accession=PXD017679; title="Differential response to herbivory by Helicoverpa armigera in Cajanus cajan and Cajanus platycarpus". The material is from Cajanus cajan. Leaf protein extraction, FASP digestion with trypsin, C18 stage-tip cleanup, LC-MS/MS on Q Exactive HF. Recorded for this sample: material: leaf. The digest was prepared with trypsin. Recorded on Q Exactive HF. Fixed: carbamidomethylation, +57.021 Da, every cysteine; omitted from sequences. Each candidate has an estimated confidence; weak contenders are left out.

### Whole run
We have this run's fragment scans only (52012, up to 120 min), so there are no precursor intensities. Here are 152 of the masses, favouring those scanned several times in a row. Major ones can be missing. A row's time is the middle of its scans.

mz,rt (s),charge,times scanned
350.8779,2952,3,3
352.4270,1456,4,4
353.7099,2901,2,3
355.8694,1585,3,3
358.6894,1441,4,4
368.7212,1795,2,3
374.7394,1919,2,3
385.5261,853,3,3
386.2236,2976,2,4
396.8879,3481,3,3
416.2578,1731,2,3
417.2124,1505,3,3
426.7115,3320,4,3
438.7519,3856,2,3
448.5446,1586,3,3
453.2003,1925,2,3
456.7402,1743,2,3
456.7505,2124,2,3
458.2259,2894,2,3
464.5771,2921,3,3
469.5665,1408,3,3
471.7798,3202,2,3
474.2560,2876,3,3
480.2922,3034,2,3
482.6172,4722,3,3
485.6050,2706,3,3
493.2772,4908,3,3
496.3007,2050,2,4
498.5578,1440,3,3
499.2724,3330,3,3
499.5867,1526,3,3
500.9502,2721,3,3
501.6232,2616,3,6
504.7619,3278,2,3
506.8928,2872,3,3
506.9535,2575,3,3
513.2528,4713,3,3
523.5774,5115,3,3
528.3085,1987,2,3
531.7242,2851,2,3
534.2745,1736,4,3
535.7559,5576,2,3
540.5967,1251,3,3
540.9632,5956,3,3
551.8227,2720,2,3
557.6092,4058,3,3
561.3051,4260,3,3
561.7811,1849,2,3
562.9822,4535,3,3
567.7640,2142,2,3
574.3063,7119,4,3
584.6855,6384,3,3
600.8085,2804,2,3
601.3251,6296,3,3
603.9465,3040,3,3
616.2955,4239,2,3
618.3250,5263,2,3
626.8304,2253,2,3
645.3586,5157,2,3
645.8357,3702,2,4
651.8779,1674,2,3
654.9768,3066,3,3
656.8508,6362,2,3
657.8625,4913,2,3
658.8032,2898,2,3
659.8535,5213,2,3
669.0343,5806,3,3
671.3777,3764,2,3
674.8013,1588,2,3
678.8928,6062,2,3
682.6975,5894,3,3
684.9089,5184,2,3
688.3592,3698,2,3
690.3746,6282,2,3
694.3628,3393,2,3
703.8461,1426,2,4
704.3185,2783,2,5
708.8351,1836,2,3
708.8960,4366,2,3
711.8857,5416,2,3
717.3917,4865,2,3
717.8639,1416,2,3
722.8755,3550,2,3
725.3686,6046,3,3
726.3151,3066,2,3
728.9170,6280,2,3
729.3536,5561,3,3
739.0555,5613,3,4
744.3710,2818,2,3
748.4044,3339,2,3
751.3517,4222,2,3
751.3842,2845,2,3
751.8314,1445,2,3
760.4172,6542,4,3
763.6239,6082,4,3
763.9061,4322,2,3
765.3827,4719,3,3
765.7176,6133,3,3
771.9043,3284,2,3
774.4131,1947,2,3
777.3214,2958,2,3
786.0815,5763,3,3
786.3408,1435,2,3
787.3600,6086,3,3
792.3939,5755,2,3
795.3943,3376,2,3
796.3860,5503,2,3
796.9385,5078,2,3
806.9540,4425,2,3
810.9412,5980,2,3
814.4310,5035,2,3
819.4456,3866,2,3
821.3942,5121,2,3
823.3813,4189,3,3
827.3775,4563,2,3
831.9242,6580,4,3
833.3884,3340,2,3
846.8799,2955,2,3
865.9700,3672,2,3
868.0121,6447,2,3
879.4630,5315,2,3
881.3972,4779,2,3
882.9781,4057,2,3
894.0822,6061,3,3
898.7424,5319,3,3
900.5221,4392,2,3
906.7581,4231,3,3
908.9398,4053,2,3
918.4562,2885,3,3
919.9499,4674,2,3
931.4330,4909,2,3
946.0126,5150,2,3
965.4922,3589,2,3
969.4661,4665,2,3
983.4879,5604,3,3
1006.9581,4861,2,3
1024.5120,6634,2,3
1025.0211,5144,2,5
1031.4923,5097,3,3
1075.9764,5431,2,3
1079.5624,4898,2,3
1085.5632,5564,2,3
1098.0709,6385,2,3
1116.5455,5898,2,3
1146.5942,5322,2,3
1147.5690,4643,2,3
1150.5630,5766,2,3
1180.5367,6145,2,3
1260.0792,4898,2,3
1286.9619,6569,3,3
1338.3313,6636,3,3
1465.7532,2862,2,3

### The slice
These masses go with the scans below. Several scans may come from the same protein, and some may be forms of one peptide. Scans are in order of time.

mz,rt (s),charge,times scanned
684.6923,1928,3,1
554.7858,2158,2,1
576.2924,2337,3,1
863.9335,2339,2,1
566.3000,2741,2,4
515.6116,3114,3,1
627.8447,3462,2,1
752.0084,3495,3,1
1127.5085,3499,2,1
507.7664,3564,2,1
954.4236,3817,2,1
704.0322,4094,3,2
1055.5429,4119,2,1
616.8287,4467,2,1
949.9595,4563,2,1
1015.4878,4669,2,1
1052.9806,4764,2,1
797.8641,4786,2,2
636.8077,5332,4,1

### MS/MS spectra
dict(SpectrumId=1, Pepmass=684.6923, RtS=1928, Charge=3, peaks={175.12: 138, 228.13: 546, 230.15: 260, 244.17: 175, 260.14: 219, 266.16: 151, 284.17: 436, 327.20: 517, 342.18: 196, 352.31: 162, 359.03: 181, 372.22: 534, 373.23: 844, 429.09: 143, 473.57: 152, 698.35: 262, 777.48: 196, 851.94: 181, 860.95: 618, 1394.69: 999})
Fragment assignments: nothing assigned
Candidate peptides: unknown

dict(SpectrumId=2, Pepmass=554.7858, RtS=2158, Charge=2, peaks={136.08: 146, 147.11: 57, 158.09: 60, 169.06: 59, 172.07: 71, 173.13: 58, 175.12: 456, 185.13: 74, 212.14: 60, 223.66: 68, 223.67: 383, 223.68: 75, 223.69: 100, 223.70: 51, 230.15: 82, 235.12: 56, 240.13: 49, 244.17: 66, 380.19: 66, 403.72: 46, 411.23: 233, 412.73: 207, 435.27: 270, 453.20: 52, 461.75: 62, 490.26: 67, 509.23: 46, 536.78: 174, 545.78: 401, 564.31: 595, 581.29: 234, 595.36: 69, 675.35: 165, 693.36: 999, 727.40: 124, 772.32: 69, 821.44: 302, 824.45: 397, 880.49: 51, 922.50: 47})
Fragment assignments:
| m/z | ion |
|---|---|
| 175.12 | y1 +R |
| 435.27 | y3 +FL |
| 564.31 | y4 +E |
| 693.36 | y5 +E |
| 821.44 | y6 +K |
| 411.23 | y6^2+ |
| 922.50 | y7 +T |
| 461.75 | y7^2+ |
| 490.26 | y8^2+ +G |
| 158.09 | y1-NH3 |
| 675.35 | y5-H2O |
| 169.06 | b2-H2O |
| 545.78 | parent-H2O^2+ |
| 212.14 | internal TK-H2O |
| 230.15 | internal TK |
Candidate peptides: {"EGTKEEFLR": "confident, 99%"}
Source protein: Serine carboxypeptidase-like 17 (KK1_040821, A0A151R5S2)

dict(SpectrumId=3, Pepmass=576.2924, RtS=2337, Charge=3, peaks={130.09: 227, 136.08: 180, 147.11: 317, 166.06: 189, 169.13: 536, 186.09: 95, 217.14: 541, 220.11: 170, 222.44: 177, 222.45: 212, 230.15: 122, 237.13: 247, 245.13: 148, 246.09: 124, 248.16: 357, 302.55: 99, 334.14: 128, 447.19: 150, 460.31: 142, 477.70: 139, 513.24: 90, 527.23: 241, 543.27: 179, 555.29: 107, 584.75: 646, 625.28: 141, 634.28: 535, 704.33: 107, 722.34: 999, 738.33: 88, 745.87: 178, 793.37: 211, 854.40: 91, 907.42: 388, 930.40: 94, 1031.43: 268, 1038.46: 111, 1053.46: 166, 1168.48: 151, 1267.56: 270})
Fragment assignments:
| m/z | ion |
|---|---|
| 147.11 | y1 +K |
| 248.16 | y2 +T |
| 460.31 | y4 +VL |
| 745.87 | y13^2+ |
| 543.27 | y14^3+ +H |
| 237.13 | b2 +VH |
| 1053.46 | b9 |
| 527.23 | b9^2+ |
| 1267.56 | b11 +VD |
| 634.28 | b11^2+ |
| 130.09 | y1-NH3 |
| 230.15 | y2-H2O |
| 625.28 | b11-H2O^2+ |
Candidate peptides: {"VHEREDTGEVDVLTK": "probable, 90%"}
Source protein: Signal peptidase complex catalytic subunit SEC11 (KK1_015050, A0A151SXT4)

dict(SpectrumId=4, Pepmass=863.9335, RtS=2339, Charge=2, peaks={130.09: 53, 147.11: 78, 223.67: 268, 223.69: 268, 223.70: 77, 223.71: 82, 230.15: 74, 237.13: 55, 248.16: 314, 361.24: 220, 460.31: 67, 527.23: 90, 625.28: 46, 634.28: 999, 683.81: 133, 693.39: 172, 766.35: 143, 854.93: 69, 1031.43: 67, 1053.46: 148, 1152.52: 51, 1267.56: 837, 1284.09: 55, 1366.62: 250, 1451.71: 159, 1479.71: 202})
Same neutral mass as scan 3, at another charge and at about the same time. Recurring here: scan 3's b2, b9, b9^2+, b11, b11^2+, y1, y2 and y4.
Fragment assignments:
| m/z | ion |
|---|---|
| 147.11 | y1 +K |
| 248.16 | y2 +T |
| 361.24 | y3 +L |
| 460.31 | y4 +V |
| 237.13 | b2 +VH |
| 766.35 | b6 |
| 1053.46 | b9 +TGE |
| 527.23 | b9^2+ |
| 1152.52 | b10 +V |
| 1267.56 | b11 +D |
| 634.28 | b11^2+ |
| 1366.62 | b12 +V |
| 683.81 | b12^2+ |
| 1479.71 | b13 +L |
| 130.09 | y1-NH3 |
| 230.15 | y2-H2O |
| 625.28 | b11-H2O^2+ |
| 1451.71 | a13 |
| 854.93 | parent-H2O^2+ |
Candidate peptides: {"VHEREDTGEVDVLTK": "confident, 99%"}
Source protein: Signal peptidase complex catalytic subunit SEC11 (KK1_015050, A0A151SXT4)

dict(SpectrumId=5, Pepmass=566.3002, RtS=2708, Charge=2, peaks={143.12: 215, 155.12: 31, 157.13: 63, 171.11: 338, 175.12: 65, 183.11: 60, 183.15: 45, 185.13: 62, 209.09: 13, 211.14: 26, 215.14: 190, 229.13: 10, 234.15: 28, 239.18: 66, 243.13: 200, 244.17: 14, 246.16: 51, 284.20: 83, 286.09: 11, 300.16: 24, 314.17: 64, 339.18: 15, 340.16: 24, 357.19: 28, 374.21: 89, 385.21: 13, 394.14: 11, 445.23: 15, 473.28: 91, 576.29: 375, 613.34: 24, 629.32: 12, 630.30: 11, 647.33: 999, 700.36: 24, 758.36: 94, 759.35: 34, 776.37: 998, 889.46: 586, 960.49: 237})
Fragment assignments:
| m/z | ion |
|---|---|
| 647.33 | y5 |
| 776.37 | y6 +E |
| 889.46 | y7 +L |
| 445.23 | y7^2+ |
| 243.13 | b2 +EL |
| 613.34 | b5 +LEK |
| 629.32 | y5-H2O |
| 630.30 | y5-NH3 |
| 758.36 | y6-H2O |
| 759.35 | y6-NH3 |
| 215.14 | a2 |
Candidate peptides: {"ELLEKEENK": "possible, 50%"}
Source protein: Zinc finger CCCH domain-containing protein 5 (KK1_017803, A0A151T875), if the peptide is right

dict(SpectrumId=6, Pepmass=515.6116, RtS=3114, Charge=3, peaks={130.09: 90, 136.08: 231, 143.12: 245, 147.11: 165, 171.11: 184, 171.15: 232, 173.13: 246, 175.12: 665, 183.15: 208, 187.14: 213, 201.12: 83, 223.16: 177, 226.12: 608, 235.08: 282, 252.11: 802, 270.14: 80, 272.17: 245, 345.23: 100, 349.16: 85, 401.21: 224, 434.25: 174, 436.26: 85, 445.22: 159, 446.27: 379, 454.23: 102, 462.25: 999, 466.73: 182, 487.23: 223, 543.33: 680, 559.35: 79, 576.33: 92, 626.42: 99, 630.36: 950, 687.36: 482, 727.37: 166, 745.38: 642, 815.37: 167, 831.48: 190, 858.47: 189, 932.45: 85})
Fragment assignments:
| m/z | ion |
|---|---|
| 175.12 | y1 +R |
| 345.23 | y3 +AV |
| 446.27 | y4 +T |
| 543.33 | y5 +P |
| 272.17 | y5^2+ |
| 630.36 | y6 +S |
| 745.38 | y7 +D |
| 858.47 | y8 +L |
| 252.11 | b2 +NH |
| 349.16 | b3 +P |
| 462.25 | b4 +I |
| 687.36 | b6 +PQ |
| 727.37 | y7-H2O |
| 235.08 | b2-NH3 |
| 445.22 | b4-NH3 |
| 434.25 | a4 |
| 143.12 | internal AV-CO |
| 171.11 | internal AV |
| 226.12 | internal PQ |
| 270.14 | internal PTA |
| 436.26 | internal PIPQ |
| 454.23 | internal PQLD |
Candidate peptides: {"NHPIPQLDSPTAVR": "confident, 99%"}
Source protein: Quinone oxidoreductase-like protein 2 isogeny (KK1_024352, A0A151SGB1)

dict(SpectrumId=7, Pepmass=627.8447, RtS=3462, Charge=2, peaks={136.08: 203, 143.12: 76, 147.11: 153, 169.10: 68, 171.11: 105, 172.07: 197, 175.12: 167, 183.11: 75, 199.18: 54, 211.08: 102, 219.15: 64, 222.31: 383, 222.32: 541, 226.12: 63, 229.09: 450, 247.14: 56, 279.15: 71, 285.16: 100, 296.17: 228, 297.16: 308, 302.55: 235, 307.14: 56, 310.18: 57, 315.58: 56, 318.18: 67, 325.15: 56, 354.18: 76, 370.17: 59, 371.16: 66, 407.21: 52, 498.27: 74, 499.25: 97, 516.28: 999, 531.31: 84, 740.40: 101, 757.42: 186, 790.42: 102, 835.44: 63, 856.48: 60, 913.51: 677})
Fragment assignments:
| m/z | ion |
|---|---|
| 147.11 | y1 +K |
| 318.18 | y3 +GN |
| 516.28 | y5 +PT |
| 757.42 | y7 +QL |
| 856.48 | y8 +V |
| 913.51 | y9 +G |
| 172.07 | b2 +GN |
| 229.09 | b3 +G |
| 498.27 | b6 +IGV |
| 499.25 | y5-NH3 |
| 740.40 | y7-NH3 |
| 211.08 | b3-H2O |
| 325.15 | b4-NH3 |
| 143.12 | internal GI-CO |
| 171.11 | internal GI |
| 285.16 | internal NGI |
| 370.17 | internal PTGN |
Candidate peptides: {"GNGIGVQLPTGNK": "confident, 99%"}
Source protein: 1-deoxy-D-xylulose-5-phosphate synthase (KK1_004324, A0A151ST76)

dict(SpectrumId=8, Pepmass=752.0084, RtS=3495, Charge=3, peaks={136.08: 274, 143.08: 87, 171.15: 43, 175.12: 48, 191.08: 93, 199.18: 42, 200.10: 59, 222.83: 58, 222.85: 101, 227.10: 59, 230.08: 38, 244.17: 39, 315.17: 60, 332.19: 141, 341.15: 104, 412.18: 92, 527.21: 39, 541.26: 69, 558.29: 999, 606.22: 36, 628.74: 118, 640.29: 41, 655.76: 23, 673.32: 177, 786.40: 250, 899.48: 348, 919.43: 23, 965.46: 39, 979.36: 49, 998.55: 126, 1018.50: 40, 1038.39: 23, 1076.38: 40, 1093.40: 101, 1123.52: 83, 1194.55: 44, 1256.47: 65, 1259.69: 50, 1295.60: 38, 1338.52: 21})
Fragment assignments:
| m/z | ion |
|---|---|
| 332.19 | y3 +NAK |
| 558.29 | y5 +PE |
| 673.32 | y6 +D |
| 786.40 | y7 +I |
| 899.48 | y8 +I |
| 998.55 | y9 +V |
| 979.36 | b8 |
| 1093.40 | b9 +N |
| 1256.47 | b10 +Y |
| 628.74 | b10^2+ |
| 315.17 | y3-NH3 |
| 541.26 | y5-NH3 |
| 1076.38 | b9-NH3 |
| 1338.52 | b11-NH3 |
| 191.08 | a2 |
| 227.10 | internal PE |
| 230.08 | internal ND |
| 341.15 | internal PEN |
| 412.18 | internal PENA |
| 136.08 | imm Y |
Candidate peptides: {"SMKENCNDNYVIIDPENAK": "probable, 90%"}
Source protein: Serine carboxypeptidase-like 17 (KK1_040821, A0A151R5S2)

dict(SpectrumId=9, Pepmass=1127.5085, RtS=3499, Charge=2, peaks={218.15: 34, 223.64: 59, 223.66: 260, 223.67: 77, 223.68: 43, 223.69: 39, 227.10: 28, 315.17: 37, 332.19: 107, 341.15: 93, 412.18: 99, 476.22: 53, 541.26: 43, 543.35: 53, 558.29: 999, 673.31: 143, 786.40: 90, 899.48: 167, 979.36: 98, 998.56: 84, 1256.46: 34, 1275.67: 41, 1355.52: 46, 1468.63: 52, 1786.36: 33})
The same neutral mass as scan 8, in a different charge state and at about the same time. The peaks in common include scan 8's b8, b10, y3, y5, y6, y7, y8 and y9.
Fragment assignments:
| m/z | ion |
|---|---|
| 218.15 | y2 +AK |
| 332.19 | y3 +N |
| 558.29 | y5 +PE |
| 673.31 | y6 +D |
| 786.40 | y7 +I |
| 899.48 | y8 +I |
| 998.56 | y9 +V |
| 1275.67 | y11 +NY |
| 476.22 | b4 |
| 979.36 | b8 |
| 1256.46 | b10 +NY |
| 1355.52 | b11 +V |
| 1468.63 | b12 +I |
| 315.17 | y3-NH3 |
| 541.26 | y5-NH3 |
| 227.10 | internal PE |
| 341.15 | internal PEN |
| 412.18 | internal PENA |
Candidate peptides: {"SMKENCNDNYVIIDPENAK": "confident, 99%"}
Source protein: Serine carboxypeptidase-like 17 (KK1_040821, A0A151R5S2)

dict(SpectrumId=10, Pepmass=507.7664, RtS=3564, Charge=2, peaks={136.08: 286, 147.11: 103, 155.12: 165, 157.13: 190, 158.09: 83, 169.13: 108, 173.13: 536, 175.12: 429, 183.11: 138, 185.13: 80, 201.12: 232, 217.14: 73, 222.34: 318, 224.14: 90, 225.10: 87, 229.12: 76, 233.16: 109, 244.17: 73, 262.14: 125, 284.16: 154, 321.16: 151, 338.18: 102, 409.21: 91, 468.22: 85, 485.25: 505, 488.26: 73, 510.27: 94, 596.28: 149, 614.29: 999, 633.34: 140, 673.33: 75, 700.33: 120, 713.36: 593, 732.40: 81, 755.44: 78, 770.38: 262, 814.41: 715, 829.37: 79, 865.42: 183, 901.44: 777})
Fragment assignments:
| m/z | ion |
|---|---|
| 175.12 | y1 +R |
| 338.18 | y2 +Y |
| 485.25 | y3 +F |
| 614.29 | y4 +E |
| 713.36 | y5 +V |
| 814.41 | y6 +T |
| 901.44 | y7 +S |
| 201.12 | b2 +LS |
| 158.09 | y1-NH3 |
| 321.16 | y2-NH3 |
| 468.22 | y3-NH3 |
| 596.28 | y4-H2O |
| 183.11 | b2-H2O |
| 284.16 | b3-H2O |
| 173.13 | a2 |
| 229.12 | internal VE |
| 136.08 | imm Y |
Candidate peptides: {"LSTVEFYR": "confident, 99%"}
Source protein: Serine carboxypeptidase-like 17 (KK1_040821, A0A151R5S2)

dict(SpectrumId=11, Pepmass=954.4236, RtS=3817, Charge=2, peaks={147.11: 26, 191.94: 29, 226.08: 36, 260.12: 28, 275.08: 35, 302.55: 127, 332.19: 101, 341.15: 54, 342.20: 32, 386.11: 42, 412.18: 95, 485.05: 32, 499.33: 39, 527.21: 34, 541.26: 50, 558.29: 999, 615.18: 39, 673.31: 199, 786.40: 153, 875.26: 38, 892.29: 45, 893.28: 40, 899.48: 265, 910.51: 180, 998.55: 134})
Against scan 9, this peptide measures about 346.17 Da lighter. Recurring here: scan 9's y3, y5, y6, y7, y8 and y9.
Fragment assignments:
| m/z | ion |
|---|---|
| 147.11 | y1 +K |
| 332.19 | y3 +NA |
| 558.29 | y5 +PE |
| 673.31 | y6 +D |
| 786.40 | y7 +I |
| 899.48 | y8 +I |
| 998.55 | y9 +V |
| 541.26 | y5-NH3 |
| 226.08 | b2-H2O |
| 386.11 | b3-H2O |
| 615.18 | b5-H2O |
| 892.29 | b7-H2O |
| 893.28 | b7-NH3 |
| 275.08 | internal NC |
| 341.15 | internal PEN |
| 342.20 | internal IID |
| 412.18 | internal PENA |
Candidate peptides: {"ENCNDNYVIIDPENAK": "probable, 90%"}
Source protein: Serine carboxypeptidase-like 17 (KK1_040821, A0A151R5S2)

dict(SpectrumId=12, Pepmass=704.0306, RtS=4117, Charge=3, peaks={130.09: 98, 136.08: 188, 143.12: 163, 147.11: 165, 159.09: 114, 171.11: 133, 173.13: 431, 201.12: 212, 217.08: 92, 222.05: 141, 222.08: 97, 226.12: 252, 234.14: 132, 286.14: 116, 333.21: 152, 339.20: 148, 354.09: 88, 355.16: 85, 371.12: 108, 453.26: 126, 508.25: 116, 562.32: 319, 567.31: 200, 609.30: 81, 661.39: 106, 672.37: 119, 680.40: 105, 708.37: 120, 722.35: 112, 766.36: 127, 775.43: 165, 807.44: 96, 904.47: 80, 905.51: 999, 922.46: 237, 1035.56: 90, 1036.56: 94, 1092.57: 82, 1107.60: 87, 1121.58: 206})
Fragment assignments:
| m/z | ion |
|---|---|
| 147.11 | y1 +K |
| 333.21 | y3 +SV |
| 562.32 | y5 +TQ |
| 661.39 | y6 +V |
| 775.43 | y7 +N |
| 904.47 | y8 +E |
| 201.12 | b2 +SL |
| 609.30 | b6 |
| 708.37 | b7 +V |
| 807.44 | b8 +V |
| 922.46 | b9 +D |
| 1035.56 | b10 +L |
| 1092.57 | b11 +G |
| 130.09 | y1-NH3 |
| 339.20 | b4-H2O |
| 173.13 | a2 |
| 143.12 | internal LG-CO |
| 171.11 | internal LG |
| 286.14 | internal DLG |
| 1036.56 | b10 iso1 |
Candidate peptides: {"SLGVDHVVDLGNENVTQSVK": "confident, 99%"}
Source protein: Quinone oxidoreductase-like protein 2 isogeny (KK1_024352, A0A151SGB1)

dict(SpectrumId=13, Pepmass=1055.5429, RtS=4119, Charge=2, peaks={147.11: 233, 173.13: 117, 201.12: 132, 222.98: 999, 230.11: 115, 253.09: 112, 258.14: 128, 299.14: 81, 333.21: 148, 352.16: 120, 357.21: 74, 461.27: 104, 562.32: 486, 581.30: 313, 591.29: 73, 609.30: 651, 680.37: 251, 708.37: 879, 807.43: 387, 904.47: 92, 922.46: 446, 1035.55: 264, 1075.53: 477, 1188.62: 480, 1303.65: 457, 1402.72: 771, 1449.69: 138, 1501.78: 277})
Same neutral mass as scan 12, in a different charge state and at about the same time. Recurring here: scan 12's b7, b8, b9, b10, y1, y3, y5 and y8.
Fragment assignments:
| m/z | ion |
|---|---|
| 147.11 | y1 +K |
| 333.21 | y3 +SV |
| 461.27 | y4 +Q |
| 562.32 | y5 +T |
| 904.47 | y8 +ENV |
| 1075.53 | y10 +GN |
| 1188.62 | y11 +L |
| 1303.65 | y12 +D |
| 1402.72 | y13 +V |
| 1501.78 | y14 +V |
| 201.12 | b2 +SL |
| 258.14 | b3 +G |
| 357.21 | b4 +V |
| 609.30 | b6 +DH |
| 708.37 | b7 +V |
| 807.43 | b8 +V |
| 922.46 | b9 +D |
| 1035.55 | b10 +L |
| 1449.69 | b14 |
| 591.29 | b6-H2O |
| 173.13 | a2 |
| 581.30 | a6 |
| 680.37 | a7 |
| 230.11 | internal TQ |
| 253.09 | internal DH |
| 352.16 | internal VDH |
Candidate peptides: {"SLGVDHVVDLGNENVTQSVK": "confident, 99%"}
Source protein: Quinone oxidoreductase-like protein 2 isogeny (KK1_024352, A0A151SGB1)

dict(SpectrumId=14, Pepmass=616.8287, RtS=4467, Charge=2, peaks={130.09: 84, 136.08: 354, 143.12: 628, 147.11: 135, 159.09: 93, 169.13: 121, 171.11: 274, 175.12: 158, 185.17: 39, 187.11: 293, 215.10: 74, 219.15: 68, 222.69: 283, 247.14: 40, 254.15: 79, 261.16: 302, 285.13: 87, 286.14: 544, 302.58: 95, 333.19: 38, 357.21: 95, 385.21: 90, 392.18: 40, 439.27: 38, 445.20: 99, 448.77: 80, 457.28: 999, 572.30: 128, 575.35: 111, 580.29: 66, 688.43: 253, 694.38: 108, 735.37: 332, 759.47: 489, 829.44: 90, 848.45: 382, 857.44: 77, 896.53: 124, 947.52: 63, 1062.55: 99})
Fragment assignments:
| m/z | ion |
|---|---|
| 147.11 | y1 +K |
| 261.16 | y3 +GG |
| 457.28 | y5 +PV |
| 572.30 | y6 +D |
| 735.37 | y7 +Y |
| 848.45 | y8 +L |
| 947.52 | y9 +V |
| 1062.55 | y10 +D |
| 171.11 | b2 +GI |
| 286.14 | b3 +D |
| 385.21 | b4 +V |
| 130.09 | y1-NH3 |
| 187.11 | y2-NH3 |
| 143.12 | a2 |
| 357.21 | a4 |
| 215.10 | internal DV |
| 254.15 | internal PVG |
| 392.18 | internal LYD |
| 136.08 | imm Y |
Candidate peptides: {"GIDVLYDPVGGK": "confident, 99%"}
Source protein: Quinone oxidoreductase-like protein 2 isogeny (KK1_024352, A0A151SGB1)

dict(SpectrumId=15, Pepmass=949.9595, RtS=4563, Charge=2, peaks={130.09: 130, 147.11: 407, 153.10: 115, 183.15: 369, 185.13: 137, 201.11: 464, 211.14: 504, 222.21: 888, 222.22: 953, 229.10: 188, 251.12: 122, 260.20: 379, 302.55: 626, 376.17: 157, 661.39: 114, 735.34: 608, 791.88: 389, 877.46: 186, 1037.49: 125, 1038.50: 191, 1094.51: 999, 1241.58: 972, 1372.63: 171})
Fragment assignments: nothing assigned
Candidate peptides: unidentified

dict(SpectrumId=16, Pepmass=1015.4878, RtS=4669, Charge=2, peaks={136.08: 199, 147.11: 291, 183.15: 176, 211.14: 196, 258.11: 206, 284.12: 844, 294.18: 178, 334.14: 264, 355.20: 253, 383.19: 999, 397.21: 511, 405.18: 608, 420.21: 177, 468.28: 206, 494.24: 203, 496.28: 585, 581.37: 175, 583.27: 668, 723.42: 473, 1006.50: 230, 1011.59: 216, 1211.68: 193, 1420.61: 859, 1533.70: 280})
Fragment assignments:
| m/z | ion |
|---|---|
| 147.11 | y1 +K |
| 420.21 | y4 +GTD |
| 583.27 | y5 +Y |
| 1420.61 | y12 |
| 1533.70 | y13 +I |
| 211.14 | b2 +LP |
| 397.21 | b4 +GE |
| 496.28 | b5 +V |
| 183.15 | a2 |
| 468.28 | a5 |
| 284.12 | internal PGE |
| 383.19 | internal PGEV |
| 136.08 | imm Y |
Candidate peptides: {"LPGEVISEEYSLEYGTDK as its M+1 isotope": "probable, 90%"}
Source protein: adenine phosphoribosyltransferase (KK1_009632, A0A151TTP1)

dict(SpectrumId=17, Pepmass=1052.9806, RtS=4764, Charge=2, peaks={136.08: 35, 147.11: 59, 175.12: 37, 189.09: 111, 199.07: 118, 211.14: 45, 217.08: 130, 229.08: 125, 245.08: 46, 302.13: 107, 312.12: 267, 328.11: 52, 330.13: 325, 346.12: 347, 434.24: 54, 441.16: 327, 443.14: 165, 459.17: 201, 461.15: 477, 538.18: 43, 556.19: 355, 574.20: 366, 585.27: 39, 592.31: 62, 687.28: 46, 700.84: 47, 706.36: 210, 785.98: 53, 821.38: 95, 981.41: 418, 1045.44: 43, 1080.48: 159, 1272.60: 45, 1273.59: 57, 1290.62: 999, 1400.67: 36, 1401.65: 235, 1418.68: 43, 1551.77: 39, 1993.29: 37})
Fragment assignments:
| m/z | ion |
|---|---|
| 147.11 | y1 +K |
| 434.24 | y4 +GMV |
| 592.31 | y6 +GT |
| 706.36 | y7 +N |
| 821.38 | y8 +D |
| 981.41 | y9 +C |
| 1080.48 | y10 +V |
| 1290.62 | y12 +PL |
| 1418.68 | y13 +Q |
| 229.08 | b2 +(ac)-AD |
| 330.13 | b3 +T |
| 459.17 | b4 +E |
| 574.20 | b5 +D |
| 687.28 | b6 +I |
| 1272.60 | y12-H2O |
| 1273.59 | y12-NH3 |
| 1400.67 | y13-H2O |
| 1401.65 | y13-NH3 |
| 700.84 | y13-H2O^2+ |
| 312.12 | b3-H2O |
| 441.16 | b4-H2O |
| 556.19 | b5-H2O |
| 302.13 | a3 |
| 189.09 | internal DT-CO |
| 199.07 | internal DT-H2O |
| 211.14 | internal PL |
| 217.08 | internal DT |
| 245.08 | internal ED |
| 328.11 | internal DTE-H2O |
| 346.12 | internal DTE |
| 461.15 | internal DTED |
| 585.27 | internal PLVCD |
Candidate peptides: {"(ac)-ADTEDIQPLVCDNGTGMVK": "confident, 99%"}
Source protein: Actin-7 (KK1_008594, A0A151TQP9)

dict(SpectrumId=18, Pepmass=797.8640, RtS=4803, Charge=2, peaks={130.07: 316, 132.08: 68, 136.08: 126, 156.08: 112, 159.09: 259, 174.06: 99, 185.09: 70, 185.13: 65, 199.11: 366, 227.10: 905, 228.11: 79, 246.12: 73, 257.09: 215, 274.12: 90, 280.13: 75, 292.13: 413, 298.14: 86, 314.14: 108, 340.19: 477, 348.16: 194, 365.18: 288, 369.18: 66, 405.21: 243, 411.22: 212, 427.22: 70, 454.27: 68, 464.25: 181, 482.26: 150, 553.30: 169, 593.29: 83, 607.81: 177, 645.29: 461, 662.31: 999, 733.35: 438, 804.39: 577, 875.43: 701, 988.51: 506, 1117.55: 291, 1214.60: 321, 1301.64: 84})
Fragment assignments: nothing assigned
Candidate peptides: not identified

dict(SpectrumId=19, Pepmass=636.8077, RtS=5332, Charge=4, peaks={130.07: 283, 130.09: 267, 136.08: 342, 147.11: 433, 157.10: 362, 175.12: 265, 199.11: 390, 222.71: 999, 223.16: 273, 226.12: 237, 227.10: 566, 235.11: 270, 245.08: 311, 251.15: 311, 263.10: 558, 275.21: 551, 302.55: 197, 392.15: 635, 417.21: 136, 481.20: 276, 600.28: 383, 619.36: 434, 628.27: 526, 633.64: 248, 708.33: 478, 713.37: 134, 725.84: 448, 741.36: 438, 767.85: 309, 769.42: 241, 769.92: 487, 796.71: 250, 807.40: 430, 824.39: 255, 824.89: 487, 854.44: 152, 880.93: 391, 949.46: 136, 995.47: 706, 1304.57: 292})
Fragment assignments: nothing assigned
Candidate peptides: unknown

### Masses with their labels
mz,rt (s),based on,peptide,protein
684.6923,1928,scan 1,unknown,-
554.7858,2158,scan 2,EGTKEEFLR,Serine carboxypeptidase-like 17 (A0A151R5S2)
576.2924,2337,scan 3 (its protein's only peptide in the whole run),VHEREDTGEVDVLTK,Signal peptidase complex catalytic subunit SEC11 (A0A151SXT4) (rests on one peptide)
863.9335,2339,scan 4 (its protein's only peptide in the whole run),VHEREDTGEVDVLTK,Signal peptidase complex catalytic subunit SEC11 (A0A151SXT4) (rests on one peptide)
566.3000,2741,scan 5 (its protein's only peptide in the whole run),ELLEKEENK (uncertain),"Zinc finger CCCH domain-containing protein 5 (A0A151T875), if the peptide is right (rests on one peptide)"
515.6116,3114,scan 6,NHPIPQLDSPTAVR,Quinone oxidoreductase-like protein 2 isogeny (A0A151SGB1)
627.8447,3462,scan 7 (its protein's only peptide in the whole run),GNGIGVQLPTGNK,1-deoxy-D-xylulose-5-phosphate synthase (A0A151ST76) (rests on one peptide)
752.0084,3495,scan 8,SMKENCNDNYVIIDPENAK,Serine carboxypeptidase-like 17 (A0A151R5S2)
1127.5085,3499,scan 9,SMKENCNDNYVIIDPENAK,Serine carboxypeptidase-like 17 (A0A151R5S2)
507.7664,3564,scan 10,LSTVEFYR,Serine carboxypeptidase-like 17 (A0A151R5S2)
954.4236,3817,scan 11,ENCNDNYVIIDPENAK,Serine carboxypeptidase-like 17 (A0A151R5S2)
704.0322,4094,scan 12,SLGVDHVVDLGNENVTQSVK,Quinone oxidoreductase-like protein 2 isogeny (A0A151SGB1)
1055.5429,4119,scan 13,SLGVDHVVDLGNENVTQSVK,Quinone oxidoreductase-like protein 2 isogeny (A0A151SGB1)
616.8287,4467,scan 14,GIDVLYDPVGGK,Quinone oxidoreductase-like protein 2 isogeny (A0A151SGB1)
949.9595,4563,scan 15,unknown,-
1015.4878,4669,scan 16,LPGEVISEEYSLEYGTDK as its M+1 isotope,adenine phosphoribosyltransferase (A0A151TTP1)
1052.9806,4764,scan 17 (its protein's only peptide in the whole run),(ac)-ADTEDIQPLVCDNGTGMVK,Actin-7 (A0A151TQP9) (rests on one peptide)
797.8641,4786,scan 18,unknown,-
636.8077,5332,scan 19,unknown,-

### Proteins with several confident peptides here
- Scans 2, 8, 9, 10 and 11: 4 peptides of Serine carboxypeptidase-like 17 (KK1_040821, A0A151R5S2). These scans cover residues 4-22, 56-64 and 76-83 of its 134 residues.
- Scans 6, 12, 13 and 14: 3 peptides of Quinone oxidoreductase-like protein 2 isogeny (KK1_024352, A0A151SGB1). These scans cover residues 28-41, 192-211 and 221-232 of its 346 residues.